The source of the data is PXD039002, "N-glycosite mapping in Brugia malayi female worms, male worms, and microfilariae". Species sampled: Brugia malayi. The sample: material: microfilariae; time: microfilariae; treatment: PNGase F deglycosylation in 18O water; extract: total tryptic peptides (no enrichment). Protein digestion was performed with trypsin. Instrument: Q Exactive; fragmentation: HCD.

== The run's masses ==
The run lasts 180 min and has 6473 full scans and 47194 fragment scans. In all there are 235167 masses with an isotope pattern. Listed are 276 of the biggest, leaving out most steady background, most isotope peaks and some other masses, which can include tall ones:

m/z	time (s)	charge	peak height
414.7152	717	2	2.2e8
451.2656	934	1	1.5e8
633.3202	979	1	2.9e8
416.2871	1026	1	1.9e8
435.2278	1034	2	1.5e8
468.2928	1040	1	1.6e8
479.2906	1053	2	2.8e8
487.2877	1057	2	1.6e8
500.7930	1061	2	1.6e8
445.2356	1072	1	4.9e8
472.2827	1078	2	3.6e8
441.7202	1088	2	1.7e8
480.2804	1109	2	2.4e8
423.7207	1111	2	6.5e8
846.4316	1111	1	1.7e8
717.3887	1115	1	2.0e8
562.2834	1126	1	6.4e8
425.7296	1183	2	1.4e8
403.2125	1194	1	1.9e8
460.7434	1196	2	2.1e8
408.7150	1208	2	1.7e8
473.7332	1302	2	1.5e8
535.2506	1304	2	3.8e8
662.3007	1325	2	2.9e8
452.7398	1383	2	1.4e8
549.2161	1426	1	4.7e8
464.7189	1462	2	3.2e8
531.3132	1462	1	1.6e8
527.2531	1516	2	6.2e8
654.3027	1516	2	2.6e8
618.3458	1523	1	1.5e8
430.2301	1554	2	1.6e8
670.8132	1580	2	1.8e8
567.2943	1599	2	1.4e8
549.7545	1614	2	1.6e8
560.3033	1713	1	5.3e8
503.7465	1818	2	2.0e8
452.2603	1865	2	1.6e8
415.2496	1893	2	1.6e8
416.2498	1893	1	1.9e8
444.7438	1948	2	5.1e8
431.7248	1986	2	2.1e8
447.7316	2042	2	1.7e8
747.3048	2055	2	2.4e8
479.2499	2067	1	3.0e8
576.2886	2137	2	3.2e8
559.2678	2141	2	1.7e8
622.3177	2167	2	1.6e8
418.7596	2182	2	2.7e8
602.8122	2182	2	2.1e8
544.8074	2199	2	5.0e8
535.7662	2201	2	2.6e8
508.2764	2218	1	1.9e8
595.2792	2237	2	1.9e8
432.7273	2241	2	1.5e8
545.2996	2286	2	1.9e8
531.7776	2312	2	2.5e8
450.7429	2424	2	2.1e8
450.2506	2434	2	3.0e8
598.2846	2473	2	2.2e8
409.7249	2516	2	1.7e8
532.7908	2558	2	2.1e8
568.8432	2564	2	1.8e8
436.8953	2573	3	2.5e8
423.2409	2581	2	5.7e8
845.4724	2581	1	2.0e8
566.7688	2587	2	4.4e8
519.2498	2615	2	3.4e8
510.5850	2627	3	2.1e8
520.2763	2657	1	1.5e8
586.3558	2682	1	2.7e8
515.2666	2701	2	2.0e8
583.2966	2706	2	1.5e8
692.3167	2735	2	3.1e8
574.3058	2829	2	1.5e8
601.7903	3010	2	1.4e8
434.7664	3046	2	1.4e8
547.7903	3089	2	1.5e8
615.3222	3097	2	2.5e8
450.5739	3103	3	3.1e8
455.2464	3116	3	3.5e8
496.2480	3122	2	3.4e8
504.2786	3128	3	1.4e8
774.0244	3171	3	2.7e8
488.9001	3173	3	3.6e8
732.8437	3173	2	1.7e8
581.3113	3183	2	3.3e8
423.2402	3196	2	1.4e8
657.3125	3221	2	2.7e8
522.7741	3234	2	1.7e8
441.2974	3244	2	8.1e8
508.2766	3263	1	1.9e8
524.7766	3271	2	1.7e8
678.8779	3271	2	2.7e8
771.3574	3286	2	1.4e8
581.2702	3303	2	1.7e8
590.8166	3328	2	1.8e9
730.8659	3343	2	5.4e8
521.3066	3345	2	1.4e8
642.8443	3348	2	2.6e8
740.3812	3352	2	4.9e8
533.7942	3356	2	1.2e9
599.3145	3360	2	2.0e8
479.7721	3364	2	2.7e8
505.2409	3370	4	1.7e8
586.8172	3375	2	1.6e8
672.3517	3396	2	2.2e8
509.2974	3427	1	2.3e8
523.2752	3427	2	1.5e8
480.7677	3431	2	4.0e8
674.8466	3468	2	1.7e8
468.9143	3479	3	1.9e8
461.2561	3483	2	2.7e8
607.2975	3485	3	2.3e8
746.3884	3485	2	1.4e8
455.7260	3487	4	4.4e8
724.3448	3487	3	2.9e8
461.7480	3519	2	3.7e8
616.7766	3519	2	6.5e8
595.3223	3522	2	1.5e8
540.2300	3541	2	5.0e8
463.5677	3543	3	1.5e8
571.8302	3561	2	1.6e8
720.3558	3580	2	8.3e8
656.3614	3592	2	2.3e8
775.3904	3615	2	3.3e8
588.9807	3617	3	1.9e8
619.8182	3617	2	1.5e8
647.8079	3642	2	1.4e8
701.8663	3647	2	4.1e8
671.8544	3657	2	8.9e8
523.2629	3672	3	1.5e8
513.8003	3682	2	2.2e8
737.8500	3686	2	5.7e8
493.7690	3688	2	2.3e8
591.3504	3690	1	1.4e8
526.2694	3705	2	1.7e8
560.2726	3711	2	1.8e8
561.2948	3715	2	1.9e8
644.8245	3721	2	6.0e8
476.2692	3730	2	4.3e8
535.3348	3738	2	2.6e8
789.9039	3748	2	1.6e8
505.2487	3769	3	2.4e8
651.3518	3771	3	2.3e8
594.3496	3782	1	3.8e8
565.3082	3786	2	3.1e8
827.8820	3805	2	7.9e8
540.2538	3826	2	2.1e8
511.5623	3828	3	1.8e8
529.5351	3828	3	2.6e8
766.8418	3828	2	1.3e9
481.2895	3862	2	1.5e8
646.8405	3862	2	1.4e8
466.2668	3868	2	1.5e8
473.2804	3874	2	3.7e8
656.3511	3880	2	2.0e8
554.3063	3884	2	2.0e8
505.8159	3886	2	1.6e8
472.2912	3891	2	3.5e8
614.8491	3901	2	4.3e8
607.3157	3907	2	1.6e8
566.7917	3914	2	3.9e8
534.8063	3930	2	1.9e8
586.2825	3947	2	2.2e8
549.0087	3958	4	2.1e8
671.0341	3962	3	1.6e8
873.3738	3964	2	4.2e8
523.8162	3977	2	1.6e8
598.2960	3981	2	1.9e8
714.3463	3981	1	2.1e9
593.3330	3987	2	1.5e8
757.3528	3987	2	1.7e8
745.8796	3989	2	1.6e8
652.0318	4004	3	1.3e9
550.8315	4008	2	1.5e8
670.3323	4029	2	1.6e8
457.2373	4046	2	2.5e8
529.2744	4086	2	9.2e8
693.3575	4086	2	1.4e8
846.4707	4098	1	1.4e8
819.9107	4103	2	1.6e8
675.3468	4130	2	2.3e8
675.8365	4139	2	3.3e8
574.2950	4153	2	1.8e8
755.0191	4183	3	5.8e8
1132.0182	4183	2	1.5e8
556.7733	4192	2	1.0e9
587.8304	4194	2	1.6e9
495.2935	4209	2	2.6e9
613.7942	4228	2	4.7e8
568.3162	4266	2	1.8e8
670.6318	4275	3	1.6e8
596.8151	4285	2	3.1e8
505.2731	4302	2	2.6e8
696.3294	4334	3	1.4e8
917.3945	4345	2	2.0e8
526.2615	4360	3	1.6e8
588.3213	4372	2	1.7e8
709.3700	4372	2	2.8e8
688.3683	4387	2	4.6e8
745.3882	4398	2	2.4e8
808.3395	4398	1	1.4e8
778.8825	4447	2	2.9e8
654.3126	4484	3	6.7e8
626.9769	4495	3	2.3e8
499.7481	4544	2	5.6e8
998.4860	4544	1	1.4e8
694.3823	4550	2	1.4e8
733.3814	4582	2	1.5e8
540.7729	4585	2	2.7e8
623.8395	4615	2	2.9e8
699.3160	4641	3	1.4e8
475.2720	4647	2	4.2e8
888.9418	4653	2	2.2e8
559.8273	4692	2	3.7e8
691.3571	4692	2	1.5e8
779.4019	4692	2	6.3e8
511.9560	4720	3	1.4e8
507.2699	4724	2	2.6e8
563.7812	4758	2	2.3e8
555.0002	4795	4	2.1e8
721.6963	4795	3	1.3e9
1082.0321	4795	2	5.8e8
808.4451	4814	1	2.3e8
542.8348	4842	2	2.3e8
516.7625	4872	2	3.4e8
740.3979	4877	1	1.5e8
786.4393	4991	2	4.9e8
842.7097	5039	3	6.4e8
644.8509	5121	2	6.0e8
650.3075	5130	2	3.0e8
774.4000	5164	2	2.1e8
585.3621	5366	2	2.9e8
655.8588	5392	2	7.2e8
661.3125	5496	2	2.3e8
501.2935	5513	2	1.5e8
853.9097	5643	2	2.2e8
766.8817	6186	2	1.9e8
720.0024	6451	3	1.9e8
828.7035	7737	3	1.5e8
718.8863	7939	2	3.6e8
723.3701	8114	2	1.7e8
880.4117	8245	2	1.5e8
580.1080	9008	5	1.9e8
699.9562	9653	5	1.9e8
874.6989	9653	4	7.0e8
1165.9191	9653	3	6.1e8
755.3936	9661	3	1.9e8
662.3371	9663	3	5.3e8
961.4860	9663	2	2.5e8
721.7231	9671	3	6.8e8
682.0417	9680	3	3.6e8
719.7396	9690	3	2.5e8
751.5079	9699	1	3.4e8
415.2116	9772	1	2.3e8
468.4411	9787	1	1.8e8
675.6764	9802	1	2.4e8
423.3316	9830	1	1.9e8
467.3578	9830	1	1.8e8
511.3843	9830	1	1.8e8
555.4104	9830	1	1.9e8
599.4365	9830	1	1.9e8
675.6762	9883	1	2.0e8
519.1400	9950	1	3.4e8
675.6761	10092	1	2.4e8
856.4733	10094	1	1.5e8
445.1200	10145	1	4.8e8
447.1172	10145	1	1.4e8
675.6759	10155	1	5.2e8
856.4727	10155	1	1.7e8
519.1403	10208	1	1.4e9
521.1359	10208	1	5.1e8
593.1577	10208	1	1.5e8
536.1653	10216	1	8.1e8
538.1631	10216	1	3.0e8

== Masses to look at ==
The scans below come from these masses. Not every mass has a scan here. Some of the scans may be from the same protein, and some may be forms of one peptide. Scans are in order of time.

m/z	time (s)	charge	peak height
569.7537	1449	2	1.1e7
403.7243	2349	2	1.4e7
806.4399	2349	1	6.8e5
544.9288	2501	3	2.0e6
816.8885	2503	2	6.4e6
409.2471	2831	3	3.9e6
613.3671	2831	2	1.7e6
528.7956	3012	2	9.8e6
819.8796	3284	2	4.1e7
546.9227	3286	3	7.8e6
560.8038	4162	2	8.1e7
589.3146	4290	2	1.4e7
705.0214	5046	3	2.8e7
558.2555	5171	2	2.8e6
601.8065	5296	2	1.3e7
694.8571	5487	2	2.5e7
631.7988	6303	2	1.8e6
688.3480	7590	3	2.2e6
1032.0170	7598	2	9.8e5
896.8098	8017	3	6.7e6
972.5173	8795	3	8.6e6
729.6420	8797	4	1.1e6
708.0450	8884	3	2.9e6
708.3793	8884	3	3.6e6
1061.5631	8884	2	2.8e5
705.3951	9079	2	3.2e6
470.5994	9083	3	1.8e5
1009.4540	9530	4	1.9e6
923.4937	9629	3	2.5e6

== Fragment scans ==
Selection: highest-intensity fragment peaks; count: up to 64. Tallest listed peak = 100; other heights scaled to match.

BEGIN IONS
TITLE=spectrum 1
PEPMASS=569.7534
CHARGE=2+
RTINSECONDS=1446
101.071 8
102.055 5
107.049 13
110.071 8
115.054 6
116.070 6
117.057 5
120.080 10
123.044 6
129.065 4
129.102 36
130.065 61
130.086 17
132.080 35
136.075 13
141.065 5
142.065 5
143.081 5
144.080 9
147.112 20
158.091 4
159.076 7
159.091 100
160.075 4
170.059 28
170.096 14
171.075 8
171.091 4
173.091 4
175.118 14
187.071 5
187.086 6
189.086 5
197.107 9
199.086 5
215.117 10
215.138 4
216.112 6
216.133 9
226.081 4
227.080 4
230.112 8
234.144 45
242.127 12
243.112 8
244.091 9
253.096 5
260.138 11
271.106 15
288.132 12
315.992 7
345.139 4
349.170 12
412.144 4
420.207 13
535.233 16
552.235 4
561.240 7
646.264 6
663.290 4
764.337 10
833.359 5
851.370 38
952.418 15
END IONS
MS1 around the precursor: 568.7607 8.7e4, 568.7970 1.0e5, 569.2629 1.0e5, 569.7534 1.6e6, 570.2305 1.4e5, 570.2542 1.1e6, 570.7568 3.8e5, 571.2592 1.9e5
Explained peaks: 147.11 is y1+, 234.14 is y2+, 349.17 is y3+, 420.21 is y4+, 535.23 is y5+, 663.29 is y6+, 764.34 is y7+, 851.37 is y8+, 952.42 is y9+, 288.13 is b2+, 129.10 is y1-H2O+, 130.09 is y1-NH3+, 216.13 is y2-H2O+, 646.26 is y6-NH3+, 833.36 is y8-H2O+, 260.14 is a2+, 561.24 is p-NH3++, 159.08 is int(DA-CO), 171.08 is int(TS-H2O), 187.07 is int(DA), 189.09 is int(TS), 230.11 is int(TQ), 244.09 is int(QD), 345.14 is int(TQD), 101.07 is imm. Q, 159.09 is imm. W
Ranked matches:
#1 WTSTQDADSK: secure

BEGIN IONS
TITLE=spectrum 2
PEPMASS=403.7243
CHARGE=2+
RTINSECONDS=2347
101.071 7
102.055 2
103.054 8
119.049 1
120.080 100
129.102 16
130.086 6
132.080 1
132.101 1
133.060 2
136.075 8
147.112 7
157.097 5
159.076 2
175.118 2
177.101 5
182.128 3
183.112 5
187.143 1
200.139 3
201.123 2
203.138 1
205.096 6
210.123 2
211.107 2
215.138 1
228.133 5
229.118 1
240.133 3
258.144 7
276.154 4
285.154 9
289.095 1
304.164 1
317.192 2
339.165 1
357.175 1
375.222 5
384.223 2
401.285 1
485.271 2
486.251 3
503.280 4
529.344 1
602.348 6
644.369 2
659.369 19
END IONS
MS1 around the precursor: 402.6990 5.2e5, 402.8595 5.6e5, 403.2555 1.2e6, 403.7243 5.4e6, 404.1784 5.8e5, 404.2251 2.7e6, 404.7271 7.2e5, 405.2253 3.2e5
Explained peaks: 147.11 is y1+, 276.15 is y2+, 375.22 is y3+, 503.28 is y4+, 602.35 is y5+, 659.37 is y6+, 205.10 is b2+, 304.16 is b3+, 129.10 is y1-H2O+, 130.09 is y1-NH3+, 258.14 is y2-H2O+, 485.27 is y4-H2O+, 486.25 is y4-NH3+, 177.10 is a2+, 157.10 is int(GV), 200.14 is int(VQ-CO), 201.12 is int(VE-CO), 211.11 is int(VE-H2O), 228.13 is int(VQ), 229.12 is int(VE), 285.15 is int(GVQ), 339.17 is int(QVE-H2O), 357.18 is int(QVE), 384.22 is int(GVQV), 101.07 is imm. Q, 102.06 is imm. E, 120.08 is imm. F
Ranked matches:
#1 FGVQVEK: secure

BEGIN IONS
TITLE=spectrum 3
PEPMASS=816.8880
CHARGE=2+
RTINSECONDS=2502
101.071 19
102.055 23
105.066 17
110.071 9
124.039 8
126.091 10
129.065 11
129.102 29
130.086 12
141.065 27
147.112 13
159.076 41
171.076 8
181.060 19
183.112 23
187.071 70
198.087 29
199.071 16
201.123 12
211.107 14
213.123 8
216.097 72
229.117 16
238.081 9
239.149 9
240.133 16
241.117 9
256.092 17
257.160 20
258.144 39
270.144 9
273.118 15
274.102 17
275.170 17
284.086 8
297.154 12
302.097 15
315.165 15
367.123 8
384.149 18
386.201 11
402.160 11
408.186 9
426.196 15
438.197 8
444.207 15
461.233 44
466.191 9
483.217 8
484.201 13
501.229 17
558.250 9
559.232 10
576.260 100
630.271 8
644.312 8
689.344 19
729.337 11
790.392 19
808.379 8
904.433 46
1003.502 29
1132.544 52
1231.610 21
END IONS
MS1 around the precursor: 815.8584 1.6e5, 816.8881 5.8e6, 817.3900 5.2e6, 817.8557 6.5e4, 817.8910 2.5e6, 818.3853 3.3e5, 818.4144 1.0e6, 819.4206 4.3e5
Explained peaks: 147.11 is y1+, 275.17 is y2+, 461.23 is y4+, 576.26 is y5+, 689.34 is y6+, 790.39 is y7+, 904.43 is y8+, 1003.50 is y9+, 1132.54 is y10+, 1231.61 is y11+, 187.07 is b2+, 274.10 is b3+, 402.16 is b4+, 501.23 is b5+, 630.27 is b6+, 729.34 is b7+, 129.10 is y1-H2O+, 130.09 is y1-NH3+, 257.16 is y2-H2O+, 258.14 is y2-NH3+, 386.20 is y3-H2O+, 444.21 is y4-NH3+, 558.25 is y5-H2O+, 559.23 is y5-NH3+, 256.09 is b3-H2O+, 384.15 is b4-H2O+, 483.22 is b5-H2O+, 484.20 is b5-NH3+, 159.08 is a2+, 808.38 is p-NH3++, 198.09 is int(SQ-H2O), 201.12 is int(VE-CO), 211.11 is int(VE-H2O), 216.10 is int(SQ), 229.12 is int(VE), 284.09 is int(N(deam)GE-H2O), 297.15 is int(SQV-H2O), 302.10 is int(N(deam)GE), 315.17 is int(SQV), 101.07 is imm. Q, 102.06 is imm. E
Ranked matches:
#1 GESQVEVNTIN(deam)GEQK: secure

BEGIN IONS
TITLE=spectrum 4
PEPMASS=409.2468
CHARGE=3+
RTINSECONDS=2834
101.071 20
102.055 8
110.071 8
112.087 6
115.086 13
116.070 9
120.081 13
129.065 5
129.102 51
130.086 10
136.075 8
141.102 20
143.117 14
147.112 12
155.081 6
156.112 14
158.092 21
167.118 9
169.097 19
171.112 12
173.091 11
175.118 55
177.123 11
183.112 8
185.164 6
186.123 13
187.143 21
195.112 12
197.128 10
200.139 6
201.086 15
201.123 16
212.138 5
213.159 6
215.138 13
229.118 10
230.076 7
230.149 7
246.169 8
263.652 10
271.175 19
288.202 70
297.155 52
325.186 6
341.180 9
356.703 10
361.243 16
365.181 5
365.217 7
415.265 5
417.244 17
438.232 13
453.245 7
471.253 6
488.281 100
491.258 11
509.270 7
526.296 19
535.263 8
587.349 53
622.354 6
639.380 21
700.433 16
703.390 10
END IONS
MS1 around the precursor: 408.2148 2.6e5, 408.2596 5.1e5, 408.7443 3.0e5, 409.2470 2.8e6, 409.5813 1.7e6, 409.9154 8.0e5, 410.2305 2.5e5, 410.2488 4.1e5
Explained peaks: 175.12 is y1+, 288.20 is y2+, 417.24 is y3+, 488.28 is y4+, 587.35 is y5+, 700.43 is y6+, 230.15 is b2+, 526.30 is b5+, 263.65 is b5++, 639.38 is b6+, 158.09 is y1-NH3+, 271.18 is y2-NH3+, 471.25 is y4-NH3+, 212.14 is b2-H2O+, 509.27 is b5-NH3+, 622.35 is b6-NH3+, 141.10 is int(PA-CO), 143.12 is int(VA-CO), 169.10 is int(PA), 171.11 is int(VA), 173.09 is int(AE-CO), 185.16 is int(IV-CO), 201.09 is int(AE), 213.16 is int(IV), 297.16 is int(PAQ), 101.07 is imm. Q, 102.06 is imm. E, 112.09 is imm. R-NH3
Ranked matches:
#1 TKPAQIVAEIR: probable
#2 KTPAQIVAEIR: outside chance

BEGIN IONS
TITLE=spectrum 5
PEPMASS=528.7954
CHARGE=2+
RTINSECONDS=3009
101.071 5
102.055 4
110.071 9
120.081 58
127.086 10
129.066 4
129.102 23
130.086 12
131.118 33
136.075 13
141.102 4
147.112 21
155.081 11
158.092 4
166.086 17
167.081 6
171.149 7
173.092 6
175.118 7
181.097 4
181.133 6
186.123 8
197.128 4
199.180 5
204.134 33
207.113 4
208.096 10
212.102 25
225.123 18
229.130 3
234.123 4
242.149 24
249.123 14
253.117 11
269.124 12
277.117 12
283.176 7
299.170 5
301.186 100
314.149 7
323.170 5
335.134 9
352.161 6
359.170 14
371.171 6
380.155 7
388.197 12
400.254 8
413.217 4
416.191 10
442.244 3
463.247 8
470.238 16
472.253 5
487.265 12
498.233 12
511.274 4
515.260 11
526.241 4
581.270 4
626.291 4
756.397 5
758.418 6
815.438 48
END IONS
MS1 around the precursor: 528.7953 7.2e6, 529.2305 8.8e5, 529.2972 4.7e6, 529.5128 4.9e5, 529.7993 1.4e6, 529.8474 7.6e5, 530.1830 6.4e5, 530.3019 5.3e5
Explained peaks: 147.11 is y1+, 204.13 is y2+, 301.19 is y3+, 400.25 is y4+, 758.42 is y7+, 815.44 is y8+, 472.25 is y9++, 242.15 is b2+, 299.17 is b3+, 756.40 is b7+, 129.10 is y1-H2O+, 130.09 is y1-NH3+, 186.12 is y2-H2O+, 283.18 is y3-H2O+, 225.12 is b2-NH3+, 127.09 is int(GP-CO), 155.08 is int(GP), 197.13 is int(VP), 212.10 is int(PN), 269.12 is int(GPN), 359.17 is int(PNF), 416.19 is int(GPNF), 101.07 is imm. Q, 120.08 is imm. F
Ranked matches:
#1 IQGPNFVPGK: secure

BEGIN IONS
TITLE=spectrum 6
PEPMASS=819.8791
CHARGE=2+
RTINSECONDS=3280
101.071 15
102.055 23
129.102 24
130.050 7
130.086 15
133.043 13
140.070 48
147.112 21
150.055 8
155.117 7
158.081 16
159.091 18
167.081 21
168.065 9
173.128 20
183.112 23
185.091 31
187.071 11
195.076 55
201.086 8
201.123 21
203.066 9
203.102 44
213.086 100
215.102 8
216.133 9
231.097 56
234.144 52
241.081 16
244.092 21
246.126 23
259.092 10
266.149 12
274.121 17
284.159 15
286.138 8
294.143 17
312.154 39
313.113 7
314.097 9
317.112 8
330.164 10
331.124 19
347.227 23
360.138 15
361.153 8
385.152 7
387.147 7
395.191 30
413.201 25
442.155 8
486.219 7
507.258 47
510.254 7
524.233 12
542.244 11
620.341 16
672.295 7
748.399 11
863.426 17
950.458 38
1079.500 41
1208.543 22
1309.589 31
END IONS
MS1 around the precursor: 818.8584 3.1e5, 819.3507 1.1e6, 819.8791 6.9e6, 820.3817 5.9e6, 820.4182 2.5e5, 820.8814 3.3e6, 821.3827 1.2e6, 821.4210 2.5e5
Explained peaks: 147.11 is y1+, 234.14 is y2+, 347.23 is y3+, 507.26 is y4+, 620.34 is y5+, 748.40 is y6+, 863.43 is y7+, 950.46 is y8+, 1079.50 is y9+, 1208.54 is y10+, 1309.59 is y11+, 231.10 is b2+, 330.16 is b3+, 129.10 is y1-H2O+, 130.09 is y1-NH3+, 216.13 is y2-H2O+, 213.09 is b2-H2O+, 312.15 is b3-H2O+, 413.20 is b4-H2O+, 542.24 is b5-H2O+, 102.06 is a1+, 203.10 is a2+, 173.13 is int(TV-CO), 183.11 is int(TV-H2O), 201.12 is int(TV), 203.07 is int(SD), 241.08 is int(EE-H2O), 244.09 is int(DQ), 246.13 is int(LC(cam)-CO), 259.09 is int(EE), 274.12 is int(LC(cam)), 313.11 is int(SDQ-H2O), 331.12 is int(SDQ), 360.14 is int(TEE), 361.15 is int(C(cam)LS), 101.07 is imm. Q, 133.04 is imm. C(cam)
Ranked matches:
#1 ETVTEESDQLC(cam)LSK: secure

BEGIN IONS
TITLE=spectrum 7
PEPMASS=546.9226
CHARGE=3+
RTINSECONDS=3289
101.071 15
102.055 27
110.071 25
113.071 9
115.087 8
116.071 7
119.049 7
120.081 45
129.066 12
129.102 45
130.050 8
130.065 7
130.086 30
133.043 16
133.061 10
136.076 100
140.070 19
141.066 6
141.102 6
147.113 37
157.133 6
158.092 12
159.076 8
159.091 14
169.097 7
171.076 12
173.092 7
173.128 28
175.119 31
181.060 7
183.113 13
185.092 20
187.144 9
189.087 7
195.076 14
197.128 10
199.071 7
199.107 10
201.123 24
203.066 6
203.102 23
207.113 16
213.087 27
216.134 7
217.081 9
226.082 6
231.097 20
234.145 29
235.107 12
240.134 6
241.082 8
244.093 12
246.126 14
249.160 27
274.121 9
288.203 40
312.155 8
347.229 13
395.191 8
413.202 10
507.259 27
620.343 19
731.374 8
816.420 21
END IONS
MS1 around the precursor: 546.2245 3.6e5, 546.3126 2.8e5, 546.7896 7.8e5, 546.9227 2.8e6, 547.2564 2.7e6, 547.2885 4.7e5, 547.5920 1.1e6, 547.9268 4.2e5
The same neutral mass as scan 6, at another charge and at about the same time. Shared peaks include that scan's b2+, y1+, y2+, y3+, y4+ and y5+.
Explained peaks: 147.11 is y1+, 234.15 is y2+, 347.23 is y3+, 507.26 is y4+, 620.34 is y5+, 231.10 is b2+, 129.10 is y1-H2O+, 130.09 is y1-NH3+, 216.13 is y2-H2O+, 731.37 is y6-NH3+, 213.09 is b2-H2O+, 312.16 is b3-H2O+, 413.20 is b4-H2O+, 102.06 is a1+, 203.10 is a2+, 101.07 is imm. Q, 133.04 is imm. C(cam)
Ranked matches:
#1 ETVTEESDQLC(cam)LSK: probable

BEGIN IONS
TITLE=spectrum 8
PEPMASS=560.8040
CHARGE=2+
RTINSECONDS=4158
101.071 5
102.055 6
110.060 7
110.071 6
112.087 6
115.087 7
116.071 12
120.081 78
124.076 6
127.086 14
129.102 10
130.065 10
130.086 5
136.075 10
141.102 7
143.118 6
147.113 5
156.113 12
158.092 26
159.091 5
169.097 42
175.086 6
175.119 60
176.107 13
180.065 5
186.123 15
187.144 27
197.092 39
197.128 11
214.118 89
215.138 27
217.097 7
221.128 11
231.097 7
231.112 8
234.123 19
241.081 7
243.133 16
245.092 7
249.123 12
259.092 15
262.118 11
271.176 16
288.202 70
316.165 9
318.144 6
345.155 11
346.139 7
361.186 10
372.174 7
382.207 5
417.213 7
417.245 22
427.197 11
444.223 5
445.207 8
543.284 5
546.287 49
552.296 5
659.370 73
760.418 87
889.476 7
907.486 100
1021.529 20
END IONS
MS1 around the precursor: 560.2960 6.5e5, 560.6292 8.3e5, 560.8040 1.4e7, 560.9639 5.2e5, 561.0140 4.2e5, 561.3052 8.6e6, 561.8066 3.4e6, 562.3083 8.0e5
Explained peaks: 175.12 is y1+, 288.20 is y2+, 417.25 is y3+, 546.29 is y4+, 659.37 is y5+, 760.42 is y6+, 907.49 is y7+, 1021.53 is y8+, 214.12 is b2+, 361.19 is b3+, 158.09 is y1-NH3+, 271.18 is y2-NH3+, 889.48 is y7-H2O+, 197.09 is b2-NH3+, 444.22 is b4-H2O+, 445.21 is b4-NH3+, 186.12 is a2+, 187.14 is int(TI-CO), 197.13 is int(TI-H2O), 215.14 is int(TI), 221.13 is int(FT-CO), 231.10 is int(EE-CO), 231.11 is int(FT-H2O), 234.12 is int(NF-CO), 241.08 is int(EE-H2O), 243.13 is int(IE), 249.12 is int(FT), 259.09 is int(EE), 262.12 is int(NF), 372.17 is int(IEE), 102.06 is imm. E, 112.09 is imm. R-NH3, 120.08 is imm. F
Ranked matches:
#1 VNFTIEEIR: secure

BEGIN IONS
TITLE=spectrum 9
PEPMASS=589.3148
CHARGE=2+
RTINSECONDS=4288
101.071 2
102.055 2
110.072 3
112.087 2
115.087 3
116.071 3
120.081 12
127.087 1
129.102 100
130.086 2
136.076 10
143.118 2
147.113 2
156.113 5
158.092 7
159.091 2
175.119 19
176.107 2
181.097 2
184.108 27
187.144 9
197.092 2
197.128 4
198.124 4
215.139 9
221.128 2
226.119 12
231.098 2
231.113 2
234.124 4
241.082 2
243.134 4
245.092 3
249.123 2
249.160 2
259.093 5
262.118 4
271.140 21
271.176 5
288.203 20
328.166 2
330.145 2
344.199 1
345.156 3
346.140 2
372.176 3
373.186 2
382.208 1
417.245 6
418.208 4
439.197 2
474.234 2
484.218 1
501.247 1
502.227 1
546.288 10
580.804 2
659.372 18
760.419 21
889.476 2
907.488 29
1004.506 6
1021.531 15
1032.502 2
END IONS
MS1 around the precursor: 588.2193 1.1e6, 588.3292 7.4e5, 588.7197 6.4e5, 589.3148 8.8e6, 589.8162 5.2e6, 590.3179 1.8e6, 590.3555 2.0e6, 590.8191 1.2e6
Against scan 8, this peptide measures about 57.02 Da heavier. Shared peaks include scan 8's y1+, y2+, y3+, y4+, y5+, y6+, y7+ and y8+. Shifted by that mass: scan 8's b2+ to 271.14, b3+ to 418.21.
Explained peaks: 175.12 is y1+, 288.20 is y2+, 417.25 is y3+, 546.29 is y4+, 659.37 is y5+, 760.42 is y6+, 907.49 is y7+, 1021.53 is y8+, 271.14 is b2+, 418.21 is b3+, 158.09 is y1-NH3+, 271.18 is y2-NH3+, 889.48 is y7-H2O+, 1004.51 is y8-NH3+, 501.25 is b4-H2O+, 502.23 is b4-NH3+, 129.10 is a1+, 580.80 is p-NH3++, 187.14 is int(TI-CO), 197.13 is int(TI-H2O), 215.14 is int(TI), 221.13 is int(FT-CO), 231.10 is int(EE-CO), 231.11 is int(FT-H2O), 234.12 is int(NF-CO), 241.08 is int(EE-H2O), 243.13 is int(IE), 249.12 is int(FT), 259.09 is int(EE), 262.12 is int(NF), 372.18 is int(IEE), 102.06 is imm. E, 112.09 is imm. R-NH3, 120.08 is imm. F
Ranked matches:
#1 (cam)-VNFTIEEIR: probable

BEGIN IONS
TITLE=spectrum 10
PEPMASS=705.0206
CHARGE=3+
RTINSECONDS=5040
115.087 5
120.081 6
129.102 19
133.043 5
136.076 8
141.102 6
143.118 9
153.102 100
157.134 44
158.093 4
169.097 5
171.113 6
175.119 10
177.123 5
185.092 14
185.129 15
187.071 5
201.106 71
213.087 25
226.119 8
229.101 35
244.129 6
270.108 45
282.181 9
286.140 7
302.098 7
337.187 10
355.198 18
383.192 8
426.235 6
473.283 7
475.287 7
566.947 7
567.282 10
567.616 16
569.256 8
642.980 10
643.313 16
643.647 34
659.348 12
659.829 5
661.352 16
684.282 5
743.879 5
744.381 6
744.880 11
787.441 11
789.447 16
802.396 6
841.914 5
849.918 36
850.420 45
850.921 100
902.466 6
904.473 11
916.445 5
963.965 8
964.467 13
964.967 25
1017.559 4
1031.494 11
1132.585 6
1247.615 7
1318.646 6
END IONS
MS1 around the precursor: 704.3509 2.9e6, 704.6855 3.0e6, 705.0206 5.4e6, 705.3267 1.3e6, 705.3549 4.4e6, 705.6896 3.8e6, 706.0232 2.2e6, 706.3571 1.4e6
Explained peaks: 175.12 is y1+, 473.28 is y4+, 659.35 is y6+, 787.44 is y7+, 902.47 is y8+, 743.88 is y14++, 849.92 is y16++, 963.97 is y18++, 642.98 is y18+++, 185.13 is b2+, 282.18 is b3+, 158.09 is y1-NH3+, 157.13 is a2+, 643.31 is y18+++ 13C, 643.65 is y18+++ 13C2, 744.38 is y14++ 13C, 744.88 is y14++ 13C2, 850.42 is y16++ 13C, 850.92 is y16++ 13C2, 964.47 is y18++ 13C, 964.97 is y18++ 13C2
Ranked matches:
#1 ALPMPDGLADDIDKGEINAR as its M+2 isotope: probable

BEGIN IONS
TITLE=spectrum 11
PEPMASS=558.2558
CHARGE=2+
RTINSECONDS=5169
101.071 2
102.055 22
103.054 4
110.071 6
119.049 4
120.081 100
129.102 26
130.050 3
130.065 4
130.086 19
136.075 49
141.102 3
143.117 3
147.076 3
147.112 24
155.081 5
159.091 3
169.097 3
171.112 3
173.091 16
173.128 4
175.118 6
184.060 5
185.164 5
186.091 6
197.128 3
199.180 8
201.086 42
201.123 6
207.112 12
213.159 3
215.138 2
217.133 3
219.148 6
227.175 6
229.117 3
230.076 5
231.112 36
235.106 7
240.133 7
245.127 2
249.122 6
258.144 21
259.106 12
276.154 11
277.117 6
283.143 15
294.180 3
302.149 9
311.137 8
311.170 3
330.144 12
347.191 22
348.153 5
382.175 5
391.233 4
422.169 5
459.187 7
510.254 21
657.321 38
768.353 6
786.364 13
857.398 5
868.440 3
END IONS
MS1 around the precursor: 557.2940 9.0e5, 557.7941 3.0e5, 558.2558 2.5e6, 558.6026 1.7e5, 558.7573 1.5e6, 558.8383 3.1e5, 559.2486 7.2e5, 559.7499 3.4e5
Explained peaks: 147.11 is y1+, 276.15 is y2+, 347.19 is y3+, 510.25 is y4+, 657.32 is y5+, 786.36 is y6+, 857.40 is y7+, 259.11 is b2+, 330.14 is b3+, 459.19 is b4+, 129.10 is y1-H2O+, 130.09 is y1-NH3+, 258.14 is y2-H2O+, 768.35 is y6-H2O+, 231.11 is a2+, 302.15 is a3+, 173.09 is int(AE-CO), 201.09 is int(AE), 207.11 is int(YA-CO), 235.11 is int(YA), 249.12 is int(EF-CO), 277.12 is int(EF), 283.14 is int(FY-CO), 311.14 is int(FY), 348.15 is int(FAE), 382.18 is int(FYA), 101.07 is imm. Q, 102.06 is imm. E, 120.08 is imm. F, 136.08 is imm. Y
Ranked matches:
#1 (pyro)-QFAEFYAEK: secure

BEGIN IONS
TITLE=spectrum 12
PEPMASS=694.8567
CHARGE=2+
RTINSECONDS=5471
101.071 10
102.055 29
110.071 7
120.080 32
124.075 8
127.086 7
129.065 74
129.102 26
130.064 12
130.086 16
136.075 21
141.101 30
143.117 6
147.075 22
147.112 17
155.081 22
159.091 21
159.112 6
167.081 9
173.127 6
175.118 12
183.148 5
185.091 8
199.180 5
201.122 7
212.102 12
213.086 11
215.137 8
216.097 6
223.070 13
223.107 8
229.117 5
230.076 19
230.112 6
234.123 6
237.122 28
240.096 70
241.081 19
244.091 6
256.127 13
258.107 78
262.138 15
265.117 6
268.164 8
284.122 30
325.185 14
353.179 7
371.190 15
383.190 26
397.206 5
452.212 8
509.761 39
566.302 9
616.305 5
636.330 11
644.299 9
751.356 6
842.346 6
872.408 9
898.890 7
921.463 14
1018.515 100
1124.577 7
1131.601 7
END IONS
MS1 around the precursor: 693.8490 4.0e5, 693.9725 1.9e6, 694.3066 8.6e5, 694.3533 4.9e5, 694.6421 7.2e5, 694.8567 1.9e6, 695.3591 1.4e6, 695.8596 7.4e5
Explained peaks: 147.11 is y1+, 262.14 is y2+, 636.33 is y5+, 751.36 is y6+, 921.46 is y8+, 1018.52 is y9+, 509.76 is y9++, 1131.60 is y10+, 566.30 is y10++, 258.11 is b2+, 371.19 is b3+, 129.10 is y1-H2O+, 130.09 is y1-NH3+, 240.10 is b2-H2O+, 241.08 is b2-NH3+, 353.18 is b3-H2O+, 102.06 is a1+, 230.11 is a2+, 127.09 is int(PG-CO), 155.08 is int(PG), 201.12 is int(LD-CO), 229.12 is int(LD), 230.08 is int(DN), 268.16 is int(IPG), 383.19 is int(PGLD), 644.30 is int(PGLDNF), 101.07 is imm. Q, 120.08 is imm. F
Ranked matches:
#1 EQIPGLDNFLDK: secure

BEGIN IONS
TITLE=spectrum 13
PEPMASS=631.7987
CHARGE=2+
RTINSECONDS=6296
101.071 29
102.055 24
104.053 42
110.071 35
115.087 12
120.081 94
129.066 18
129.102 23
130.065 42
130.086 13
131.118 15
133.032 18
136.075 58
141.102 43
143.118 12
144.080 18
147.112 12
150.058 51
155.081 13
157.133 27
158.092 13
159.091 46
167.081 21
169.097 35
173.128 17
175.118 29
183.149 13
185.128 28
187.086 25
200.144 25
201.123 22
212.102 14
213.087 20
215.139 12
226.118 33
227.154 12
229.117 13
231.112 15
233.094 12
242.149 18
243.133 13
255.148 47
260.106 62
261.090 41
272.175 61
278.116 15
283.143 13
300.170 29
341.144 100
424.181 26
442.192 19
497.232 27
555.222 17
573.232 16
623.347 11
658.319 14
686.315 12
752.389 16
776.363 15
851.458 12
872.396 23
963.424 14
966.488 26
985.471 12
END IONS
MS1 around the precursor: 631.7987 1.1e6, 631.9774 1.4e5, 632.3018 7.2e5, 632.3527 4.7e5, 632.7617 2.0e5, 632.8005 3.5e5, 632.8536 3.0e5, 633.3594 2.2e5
Explained peaks: 150.06 is y1+, 278.12 is y2+, 963.42 is y9+, 300.17 is b2+, 872.40 is b8+, 985.47 is b9+, 260.11 is y2-H2O+, 261.09 is y2-NH3+, 272.18 is a2+, 226.12 is int(PAG), 341.14 is int(PAGD), 442.19 is int(PAGDT), 573.23 is int(PAGDTM), 101.07 is imm. Q, 104.05 is imm. M, 159.09 is imm. W
Ranked matches:
#1 WLPAGDTMLQM: favoured

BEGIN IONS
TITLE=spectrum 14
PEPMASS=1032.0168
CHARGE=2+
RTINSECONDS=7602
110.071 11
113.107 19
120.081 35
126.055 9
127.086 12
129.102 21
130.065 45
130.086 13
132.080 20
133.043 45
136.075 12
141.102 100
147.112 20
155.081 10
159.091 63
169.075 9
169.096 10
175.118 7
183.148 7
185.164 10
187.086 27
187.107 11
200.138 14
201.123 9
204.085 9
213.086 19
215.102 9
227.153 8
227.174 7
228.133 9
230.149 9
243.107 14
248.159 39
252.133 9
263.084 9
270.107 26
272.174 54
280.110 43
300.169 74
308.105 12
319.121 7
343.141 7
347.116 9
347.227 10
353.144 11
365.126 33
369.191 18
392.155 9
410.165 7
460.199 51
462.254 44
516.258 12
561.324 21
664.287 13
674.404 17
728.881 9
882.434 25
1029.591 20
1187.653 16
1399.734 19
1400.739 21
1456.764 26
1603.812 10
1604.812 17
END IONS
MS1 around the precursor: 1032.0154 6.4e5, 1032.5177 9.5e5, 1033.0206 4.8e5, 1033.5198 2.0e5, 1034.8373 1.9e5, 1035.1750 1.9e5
Explained peaks: 147.11 is y1+, 248.16 is y2+, 347.23 is y3+, 462.25 is y4+, 561.32 is y5+, 674.40 is y6+, 1029.59 is y10+, 1187.65 is y12+, 1399.73 is y14+, 1456.76 is y15+, 728.88 is y15++, 1603.81 is y16+, 882.43 is y17++, 300.17 is b2+, 460.20 is b3+, 664.29 is b5+, 129.10 is y1-H2O+, 130.09 is y1-NH3+, 230.15 is y2-H2O+, 272.17 is a2+, 127.09 is int(GP-CO), 155.08 is int(GP), 187.11 is int(VD-CO), 200.14 is int(NI-CO), 201.12 is int(VT), 213.09 is int(PD), 215.10 is int(VD), 227.17 is int(IL), 228.13 is int(NI), 243.11 is int(GAN), 270.11 is int(GPD), 280.11 is int(C(cam)F-CO), 308.11 is int(C(cam)F), 319.12 is int(WC(cam)-CO), 347.12 is int(WC(cam)), 365.13 is int(C(cam)FG), 120.08 is imm. F, 133.04 is imm. C(cam), 159.09 is imm. W, 1400.74 is y14+ 13C, 1604.81 is y16+ 13C
Ranked matches:
#1 IWC(cam)FGPDGTGANILVDVTK: secure

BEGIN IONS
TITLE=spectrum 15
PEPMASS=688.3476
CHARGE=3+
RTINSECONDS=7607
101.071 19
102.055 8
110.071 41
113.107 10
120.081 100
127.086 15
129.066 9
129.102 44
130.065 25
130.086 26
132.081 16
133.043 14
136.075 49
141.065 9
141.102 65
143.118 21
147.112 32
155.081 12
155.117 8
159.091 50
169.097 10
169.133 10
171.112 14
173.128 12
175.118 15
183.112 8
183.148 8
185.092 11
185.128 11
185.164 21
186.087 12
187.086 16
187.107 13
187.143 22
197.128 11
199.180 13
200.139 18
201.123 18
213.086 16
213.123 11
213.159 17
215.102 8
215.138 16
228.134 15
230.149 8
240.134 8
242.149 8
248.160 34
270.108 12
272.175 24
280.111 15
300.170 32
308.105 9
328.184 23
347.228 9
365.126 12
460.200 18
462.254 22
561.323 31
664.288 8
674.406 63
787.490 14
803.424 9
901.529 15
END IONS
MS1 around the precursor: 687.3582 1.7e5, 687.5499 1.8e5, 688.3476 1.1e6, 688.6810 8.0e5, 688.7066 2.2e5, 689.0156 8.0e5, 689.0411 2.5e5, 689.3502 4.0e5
Same neutral mass as scan 14, in a different charge state and at about the same time. Recurring here: that scan's b3+, b5+, y1+, y2+, y3+, y4+, y5+ and y6+.
Explained peaks: 147.11 is y1+, 248.16 is y2+, 347.23 is y3+, 462.25 is y4+, 561.32 is y5+, 674.41 is y6+, 787.49 is y7+, 901.53 is y8+, 300.17 is b2+, 460.20 is b3+, 664.29 is b5+, 129.10 is y1-H2O+, 130.09 is y1-NH3+, 230.15 is y2-H2O+, 272.18 is a2+, 270.11 is int(GPD), 328.18 is int(LVD), 365.13 is int(C(cam)FG), 120.08 is imm. F, 133.04 is imm. C(cam), 159.09 is imm. W
Ranked matches:
#1 IWC(cam)FGPDGTGANILVDVTK: secure

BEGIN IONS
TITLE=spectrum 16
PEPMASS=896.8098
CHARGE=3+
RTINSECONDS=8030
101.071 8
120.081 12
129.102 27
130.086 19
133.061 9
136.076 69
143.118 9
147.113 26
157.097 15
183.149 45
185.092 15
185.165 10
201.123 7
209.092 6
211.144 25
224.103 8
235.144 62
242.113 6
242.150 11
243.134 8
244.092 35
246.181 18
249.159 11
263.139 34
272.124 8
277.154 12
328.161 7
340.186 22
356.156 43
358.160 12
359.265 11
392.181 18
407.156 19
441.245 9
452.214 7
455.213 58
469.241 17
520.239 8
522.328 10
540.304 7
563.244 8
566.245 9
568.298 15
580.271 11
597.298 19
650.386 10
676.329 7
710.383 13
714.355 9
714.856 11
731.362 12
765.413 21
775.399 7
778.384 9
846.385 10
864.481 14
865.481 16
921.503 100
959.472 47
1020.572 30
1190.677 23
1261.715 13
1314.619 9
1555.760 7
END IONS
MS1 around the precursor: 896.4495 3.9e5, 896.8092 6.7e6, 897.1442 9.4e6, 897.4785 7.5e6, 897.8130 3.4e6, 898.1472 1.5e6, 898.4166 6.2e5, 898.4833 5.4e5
Explained peaks: 147.11 is y1+, 246.18 is y2+, 359.27 is y3+, 522.33 is y4+, 650.39 is y5+, 765.41 is y6+, 864.48 is y7+, 921.50 is y8+, 1020.57 is y9+, 1190.68 is y11+, 1261.72 is y12+, 865.48 is y17++, 263.14 is b2+, 392.18 is b3+, 731.36 is b6+, 846.39 is b7+, 959.47 is b8+, 1314.62 is b12+, 1555.76 is b15+, 129.10 is y1-H2O+, 130.09 is y1-NH3+, 235.14 is a2+, 157.10 is int(VG), 183.15 is int(PI-CO), 185.09 is int(PS), 211.14 is int(PI), 224.10 is int(PSG-H2O), 242.11 is int(PSG), 242.15 is int(IAG), 243.13 is int(IE), 244.09 is int(DQ), 249.16 is int(YL-CO), 272.12 is int(GVD), 277.15 is int(YL), 340.19 is int(EPI), 356.16 is int(PSGN), 358.16 is int(IED), 407.16 is int(DQY), 455.21 is int(PIED), 469.24 is int(PSGNI), 520.24 is int(DQYL), 568.30 is int(PIEDI), 101.07 is imm. Q, 136.08 is imm. Y
Ranked matches:
#1 YVEPIEDIPSGNIAGLVGVDQYLVK: secure

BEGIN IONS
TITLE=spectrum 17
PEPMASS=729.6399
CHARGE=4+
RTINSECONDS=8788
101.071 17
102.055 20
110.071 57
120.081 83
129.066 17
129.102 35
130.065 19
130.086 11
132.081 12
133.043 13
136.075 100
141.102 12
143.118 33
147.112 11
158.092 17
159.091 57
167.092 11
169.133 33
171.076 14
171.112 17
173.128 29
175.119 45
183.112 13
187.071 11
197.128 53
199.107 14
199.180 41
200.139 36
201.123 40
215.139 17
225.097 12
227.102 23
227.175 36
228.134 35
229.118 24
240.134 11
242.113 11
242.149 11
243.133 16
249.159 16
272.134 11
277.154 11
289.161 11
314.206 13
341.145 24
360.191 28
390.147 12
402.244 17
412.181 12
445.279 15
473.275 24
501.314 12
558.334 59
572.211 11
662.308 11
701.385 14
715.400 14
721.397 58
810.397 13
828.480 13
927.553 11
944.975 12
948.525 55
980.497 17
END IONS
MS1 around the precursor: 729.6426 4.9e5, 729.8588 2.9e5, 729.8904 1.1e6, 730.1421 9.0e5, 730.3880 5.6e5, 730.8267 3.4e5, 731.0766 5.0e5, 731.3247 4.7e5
Explained peaks: 175.12 is y1+, 289.16 is y2+, 402.24 is y3+, 501.31 is y4+, 558.33 is y5+, 721.40 is y6+, 948.53 is y9+, 227.18 is b2+, 715.40 is b6+, 828.48 is b7+, 927.55 is b8+, 158.09 is y1-NH3+, 272.13 is y2-NH3+, 199.18 is a2+, 228.13 is int(AVG), 341.15 is int(PEN), 360.19 is int(PVY), 412.18 is int(PENA), 473.28 is int(PVYL), 701.39 is int(PVYLVE), 101.07 is imm. Q, 102.06 is imm. E, 133.04 is imm. C(cam), 136.08 is imm. Y
Ranked matches:
#1 LLEPVYLVEIQC(cam)PENAVGGIYGVLNR: probable

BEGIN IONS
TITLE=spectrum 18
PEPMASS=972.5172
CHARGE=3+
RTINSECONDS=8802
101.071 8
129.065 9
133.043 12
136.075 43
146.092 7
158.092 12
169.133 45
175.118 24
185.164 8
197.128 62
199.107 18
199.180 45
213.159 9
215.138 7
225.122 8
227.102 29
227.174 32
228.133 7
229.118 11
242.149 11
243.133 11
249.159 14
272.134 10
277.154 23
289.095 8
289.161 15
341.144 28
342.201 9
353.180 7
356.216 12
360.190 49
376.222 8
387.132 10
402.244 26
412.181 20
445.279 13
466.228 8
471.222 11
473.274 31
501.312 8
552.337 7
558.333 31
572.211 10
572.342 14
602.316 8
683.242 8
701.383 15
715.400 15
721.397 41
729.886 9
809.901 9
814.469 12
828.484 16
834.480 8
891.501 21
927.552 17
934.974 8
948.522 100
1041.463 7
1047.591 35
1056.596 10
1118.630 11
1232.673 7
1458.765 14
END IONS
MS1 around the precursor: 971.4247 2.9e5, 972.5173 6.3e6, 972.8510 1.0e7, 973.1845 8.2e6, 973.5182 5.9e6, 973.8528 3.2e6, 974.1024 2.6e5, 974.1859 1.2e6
Same neutral mass as scan 17, at another charge and at about the same time. Recurring here: that scan's b8+, y1+, y2+, y3+, y4+, y5+, y6+ and y9+.
Explained peaks: 175.12 is y1+, 289.16 is y2+, 402.24 is y3+, 501.31 is y4+, 558.33 is y5+, 721.40 is y6+, 834.48 is y7+, 891.50 is y8+, 948.52 is y9+, 1047.59 is y10+, 1118.63 is y11+, 1232.67 is y12+, 1458.77 is y14+, 729.89 is y14++, 809.90 is y15++, 227.17 is b2+, 356.22 is b3+, 552.34 is b5+, 715.40 is b6+, 828.48 is b7+, 927.55 is b8+, 1056.60 is b9+, 158.09 is y1-NH3+, 272.13 is y2-NH3+, 199.18 is a2+, 169.13 is int(PV-CO), 185.16 is int(LV-CO), 197.13 is int(PV), 199.11 is int(EP-CO), 213.16 is int(LV), 215.14 is int(LE-CO), 225.12 is int(LE-H2O), 227.10 is int(EP), 228.13 is int(LN), 229.12 is int(VE), 242.15 is int(IQ), 243.13 is int(LE), 249.16 is int(YL-CO), 277.15 is int(YL), 289.10 is int(QC(cam)), 341.14 is int(PEN), 342.20 is int(LVE), 360.19 is int(PVY), 376.22 is int(VYL), 387.13 is int(C(cam)PE), 412.18 is int(PENA), 473.27 is int(PVYL), 572.34 is int(PVYLV), 701.38 is int(PVYLVE), 101.07 is imm. Q, 133.04 is imm. C(cam), 136.08 is imm. Y
Ranked matches:
#1 LLEPVYLVEIQC(cam)PENAVGGIYGVLNR: secure

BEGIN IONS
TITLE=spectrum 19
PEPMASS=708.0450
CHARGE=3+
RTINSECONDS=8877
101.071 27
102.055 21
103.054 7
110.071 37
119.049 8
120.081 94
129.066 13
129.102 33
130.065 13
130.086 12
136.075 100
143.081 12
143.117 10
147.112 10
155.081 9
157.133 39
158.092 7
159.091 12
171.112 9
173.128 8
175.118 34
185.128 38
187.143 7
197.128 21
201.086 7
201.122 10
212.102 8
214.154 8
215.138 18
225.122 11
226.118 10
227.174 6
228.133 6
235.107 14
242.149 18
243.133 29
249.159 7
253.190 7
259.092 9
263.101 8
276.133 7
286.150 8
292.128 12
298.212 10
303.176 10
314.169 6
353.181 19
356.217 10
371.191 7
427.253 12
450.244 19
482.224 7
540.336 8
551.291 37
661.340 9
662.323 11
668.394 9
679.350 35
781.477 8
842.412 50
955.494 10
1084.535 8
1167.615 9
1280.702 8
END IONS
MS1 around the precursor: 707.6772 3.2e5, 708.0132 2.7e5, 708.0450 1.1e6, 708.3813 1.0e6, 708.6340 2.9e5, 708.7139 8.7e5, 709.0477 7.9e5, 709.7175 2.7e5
Explained peaks: 175.12 is y1+, 303.18 is y2+, 450.24 is y3+, 551.29 is y4+, 679.35 is y5+, 842.41 is y6+, 955.49 is y7+, 1084.54 is y8+, 185.13 is b2+, 298.21 is b3+, 427.25 is b4+, 540.34 is b5+, 668.39 is b6+, 781.48 is b7+, 1167.62 is b11+, 1280.70 is b12+, 158.09 is y1-NH3+, 286.15 is y2-NH3+, 661.34 is y5-H2O+, 662.32 is y5-NH3+, 157.13 is a2+, 129.07 is int(GA), 143.12 is int(LG-CO), 171.11 is int(LG), 201.09 is int(AE), 214.15 is int(LQ-CO), 215.14 is int(LE-CO), 225.12 is int(LE-H2O), 227.17 is int(LL), 242.15 is int(LQ), 243.13 is int(LE), 259.09 is int(EE), 276.13 is int(FQ), 292.13 is int(YQ), 353.18 is int(ELQ-H2O), 356.22 is int(LLE), 371.19 is int(ELQ), 101.07 is imm. Q, 102.06 is imm. E, 120.08 is imm. F, 136.08 is imm. Y
Ranked matches:
#1 ALLELQLGAEELYQTFQR: secure

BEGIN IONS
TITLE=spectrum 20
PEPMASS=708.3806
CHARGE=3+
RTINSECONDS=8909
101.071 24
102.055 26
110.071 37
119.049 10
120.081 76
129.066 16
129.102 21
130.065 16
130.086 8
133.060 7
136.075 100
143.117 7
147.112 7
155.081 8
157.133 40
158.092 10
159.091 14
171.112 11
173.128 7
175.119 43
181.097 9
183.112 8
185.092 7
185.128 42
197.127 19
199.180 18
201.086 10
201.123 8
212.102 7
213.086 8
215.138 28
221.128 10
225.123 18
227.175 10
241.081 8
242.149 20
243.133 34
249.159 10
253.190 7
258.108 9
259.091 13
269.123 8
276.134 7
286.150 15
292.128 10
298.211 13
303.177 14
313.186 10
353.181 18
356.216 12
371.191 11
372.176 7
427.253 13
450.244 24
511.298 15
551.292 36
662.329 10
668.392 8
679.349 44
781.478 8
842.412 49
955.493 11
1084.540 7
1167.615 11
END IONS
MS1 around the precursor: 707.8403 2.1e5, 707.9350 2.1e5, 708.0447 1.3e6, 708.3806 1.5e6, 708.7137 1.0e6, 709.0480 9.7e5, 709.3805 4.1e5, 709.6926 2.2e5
Explained peaks: 175.12 is y1+, 303.18 is y2+, 450.24 is y3+, 551.29 is y4+, 679.35 is y5+, 842.41 is y6+, 955.49 is y7+, 1084.54 is y8+, 185.13 is b2+, 298.21 is b3+, 427.25 is b4+, 668.39 is b6+, 781.48 is b7+, 1167.62 is b11+, 158.09 is y1-NH3+, 286.15 is y2-NH3+, 662.33 is y5-NH3+, 157.13 is a2+, 129.07 is int(GA), 143.12 is int(LG-CO), 171.11 is int(LG), 199.18 is int(LL-CO), 201.09 is int(AE), 215.14 is int(LE-CO), 225.12 is int(LE-H2O), 227.18 is int(LL), 241.08 is int(EE-H2O), 242.15 is int(LQ), 243.13 is int(LE), 258.11 is int(GAE), 259.09 is int(EE), 276.13 is int(FQ), 292.13 is int(YQ), 353.18 is int(ELQ-H2O), 356.22 is int(LLE), 371.19 is int(ELQ), 372.18 is int(EEL), 101.07 is imm. Q, 102.06 is imm. E, 120.08 is imm. F, 136.08 is imm. Y
Ranked matches:
#1 ALLELQLGAEELYQTFQR as its M+1 isotope: secure

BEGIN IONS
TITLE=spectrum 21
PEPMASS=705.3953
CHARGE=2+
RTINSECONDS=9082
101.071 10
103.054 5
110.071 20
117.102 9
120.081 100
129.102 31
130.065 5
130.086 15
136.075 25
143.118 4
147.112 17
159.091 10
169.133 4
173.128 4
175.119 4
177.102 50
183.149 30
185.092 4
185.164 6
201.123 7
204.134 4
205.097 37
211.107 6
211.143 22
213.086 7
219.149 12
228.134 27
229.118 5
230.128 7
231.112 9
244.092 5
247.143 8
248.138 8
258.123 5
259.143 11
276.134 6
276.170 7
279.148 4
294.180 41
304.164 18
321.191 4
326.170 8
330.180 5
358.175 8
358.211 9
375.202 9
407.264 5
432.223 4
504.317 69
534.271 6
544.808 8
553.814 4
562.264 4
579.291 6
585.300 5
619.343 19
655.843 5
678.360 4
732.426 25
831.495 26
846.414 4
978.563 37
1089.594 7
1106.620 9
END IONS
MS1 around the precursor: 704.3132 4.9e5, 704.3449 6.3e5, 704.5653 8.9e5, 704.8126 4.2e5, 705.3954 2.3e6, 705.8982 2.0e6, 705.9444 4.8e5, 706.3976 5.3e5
Explained peaks: 147.11 is y1+, 294.18 is y2+, 407.26 is y3+, 504.32 is y4+, 619.34 is y5+, 732.43 is y6+, 831.50 is y7+, 978.56 is y8+, 1106.62 is y9+, 553.81 is y9++, 205.10 is b2+, 304.16 is b3+, 432.22 is b4+, 579.29 is b5+, 678.36 is b6+, 129.10 is y1-H2O+, 130.09 is y1-NH3+, 1089.59 is y9-NH3+, 544.81 is y9-H2O++, 562.26 is b5-NH3+, 177.10 is a2+, 276.17 is a3+, 183.15 is int(PI-CO), 185.09 is int(DP-CO), 201.12 is int(LD-CO), 211.14 is int(PI), 213.09 is int(DP), 219.15 is int(FV-CO), 228.13 is int(VQ), 229.12 is int(LD), 247.14 is int(FV), 248.14 is int(QF-CO), 276.13 is int(QF), 326.17 is int(LDP), 358.21 is int(PIF), 375.20 is int(FVQ), 101.07 is imm. Q, 120.08 is imm. F
Ranked matches:
#1 GFVQFVLDPIFK: secure

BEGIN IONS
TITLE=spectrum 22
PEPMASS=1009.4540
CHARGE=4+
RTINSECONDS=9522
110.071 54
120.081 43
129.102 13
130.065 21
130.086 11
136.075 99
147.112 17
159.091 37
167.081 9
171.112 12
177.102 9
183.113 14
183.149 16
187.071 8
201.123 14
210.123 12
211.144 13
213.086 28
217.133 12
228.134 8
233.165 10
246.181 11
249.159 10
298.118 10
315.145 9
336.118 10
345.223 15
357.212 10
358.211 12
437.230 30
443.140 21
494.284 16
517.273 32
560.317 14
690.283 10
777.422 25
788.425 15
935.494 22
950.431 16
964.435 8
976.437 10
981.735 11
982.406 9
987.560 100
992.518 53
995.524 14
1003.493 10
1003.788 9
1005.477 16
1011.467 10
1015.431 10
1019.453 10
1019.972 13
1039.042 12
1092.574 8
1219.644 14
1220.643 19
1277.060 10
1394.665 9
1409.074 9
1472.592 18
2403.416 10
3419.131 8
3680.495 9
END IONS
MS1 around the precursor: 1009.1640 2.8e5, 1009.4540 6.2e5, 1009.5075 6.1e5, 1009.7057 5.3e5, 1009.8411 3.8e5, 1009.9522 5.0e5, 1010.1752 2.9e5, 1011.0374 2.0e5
Explained peaks: none made
Ranked matches: unassigned

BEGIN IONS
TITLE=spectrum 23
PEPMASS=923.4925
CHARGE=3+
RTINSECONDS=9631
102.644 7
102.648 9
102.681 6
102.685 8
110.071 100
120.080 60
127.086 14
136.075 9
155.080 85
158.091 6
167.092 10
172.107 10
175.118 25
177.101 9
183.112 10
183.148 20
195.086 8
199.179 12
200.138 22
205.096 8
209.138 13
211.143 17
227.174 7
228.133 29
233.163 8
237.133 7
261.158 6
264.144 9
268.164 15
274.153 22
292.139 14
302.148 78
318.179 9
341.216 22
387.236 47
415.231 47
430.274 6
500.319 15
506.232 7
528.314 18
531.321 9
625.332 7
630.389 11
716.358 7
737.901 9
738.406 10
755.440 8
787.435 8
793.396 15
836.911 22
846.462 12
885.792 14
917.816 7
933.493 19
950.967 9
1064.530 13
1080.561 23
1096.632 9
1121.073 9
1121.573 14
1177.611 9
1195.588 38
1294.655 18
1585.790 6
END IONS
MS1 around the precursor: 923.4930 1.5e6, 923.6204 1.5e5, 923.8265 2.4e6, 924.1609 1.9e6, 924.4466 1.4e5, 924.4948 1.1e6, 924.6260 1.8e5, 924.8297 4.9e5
Explained peaks: 175.12 is y1+, 430.27 is y4+, 531.32 is y5+, 630.39 is y6+, 846.46 is y8+, 933.49 is y9+, 1080.56 is y10+, 1195.59 is y11+, 1294.66 is y12+, 716.36 is y13++, 1585.79 is y15+, 793.40 is y15++, 836.91 is y16++, 950.97 is y18++, 1064.53 is y20++, 1121.07 is y21++, 1177.61 is y22++, 885.79 is y25+++, 211.14 is b2+, 268.16 is b3+, 415.23 is b4+, 528.31 is b5+, 755.44 is b7+, 1096.63 is b10+, 737.90 is b14++, 787.44 is b15++, 158.09 is y1-NH3+, 738.41 is b7-NH3+, 183.15 is a2+, 387.24 is a4+, 500.32 is a5+, 917.82 is p-NH3+++, 127.09 is int(PG-CO), 155.08 is int(PG), 167.09 is int(GH-CO), 177.10 is int(GF-CO), 195.09 is int(GH), 199.18 is int(LI-CO), 200.14 is int(IN-CO), 205.10 is int(GF), 209.14 is int(HV-CO), 227.17 is int(LI), 228.13 is int(IN), 233.16 is int(FL-CO), 237.13 is int(HV), 261.16 is int(FL), 292.14 is int(PGH), 302.15 is int(PGF), 318.18 is int(GFL), 341.22 is int(LIN), 506.23 is int(PGHVD), 110.07 is imm. H, 120.08 is imm. F, 1121.57 is y21++ 13C
Ranked matches:
#1 LPGFLINLIDSPGHVDFSSEVTAALR: secure

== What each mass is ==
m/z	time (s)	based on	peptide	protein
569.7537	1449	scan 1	WTSTQDADSK	bma-eef-2
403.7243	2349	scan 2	FGVQVEK	bma-eef-2
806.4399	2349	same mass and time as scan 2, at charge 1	FGVQVEK	bma-eef-2
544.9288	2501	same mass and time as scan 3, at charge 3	GESQVEVNTIN(deam)GEQK	bma-eef-2
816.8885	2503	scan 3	GESQVEVNTIN(deam)GEQK	bma-eef-2
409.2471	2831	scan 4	TKPAQIVAEIR	bma-eef-2
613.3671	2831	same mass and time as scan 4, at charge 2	TKPAQIVAEIR	bma-eef-2
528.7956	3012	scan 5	IQGPNFVPGK	bma-eef-2
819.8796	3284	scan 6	ETVTEESDQLC(cam)LSK	bma-eef-2
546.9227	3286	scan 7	ETVTEESDQLC(cam)LSK	bma-eef-2
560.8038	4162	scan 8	VNFTIEEIR	bma-eef-2
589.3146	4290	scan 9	(cam)-VNFTIEEIR	bma-eef-2
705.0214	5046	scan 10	ALPMPDGLADDIDKGEINAR as its M+2 isotope	bma-eef-2
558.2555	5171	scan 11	(pyro)-QFAEFYAEK	bma-eef-2
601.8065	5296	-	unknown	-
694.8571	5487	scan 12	EQIPGLDNFLDK	bma-eef-2
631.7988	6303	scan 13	WLPAGDTMLQM (uncertain)	bma-eef-2, if the peptide is right
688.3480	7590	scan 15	IWC(cam)FGPDGTGANILVDVTK	bma-eef-2
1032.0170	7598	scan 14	IWC(cam)FGPDGTGANILVDVTK	bma-eef-2
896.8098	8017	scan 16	YVEPIEDIPSGNIAGLVGVDQYLVK	bma-eef-2
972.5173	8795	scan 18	LLEPVYLVEIQC(cam)PENAVGGIYGVLNR	bma-eef-2
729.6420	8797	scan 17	LLEPVYLVEIQC(cam)PENAVGGIYGVLNR	bma-eef-2
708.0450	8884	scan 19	ALLELQLGAEELYQTFQR	bma-eef-2
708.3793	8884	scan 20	ALLELQLGAEELYQTFQR as its M+1 isotope	bma-eef-2
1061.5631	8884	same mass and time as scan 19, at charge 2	ALLELQLGAEELYQTFQR	bma-eef-2
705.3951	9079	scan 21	GFVQFVLDPIFK	bma-eef-2
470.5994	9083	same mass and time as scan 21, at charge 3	GFVQFVLDPIFK	bma-eef-2
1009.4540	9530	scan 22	unknown	-
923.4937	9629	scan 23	LPGFLINLIDSPGHVDFSSEVTAALR	bma-eef-2

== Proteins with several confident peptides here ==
- Scans 1, 2, 3, 4, 5, 6, 7, 8, 9, 10, 11, 12, 14, 15, 16, 17, 18, 19, 20, 21 and 23: 16 peptides of BMA-EEF-2 (bma-eef-2, A0A0H5S693). These scans cover residues 2-10, 91-105, 107-132, 175-192, 238-253, 271-280, 282-293, 423-432, 451-475, 575-588, 600-619, 643-661, 734-759, 823-833 and 840-851 of its 852 residues. Scan 13 may belong here too.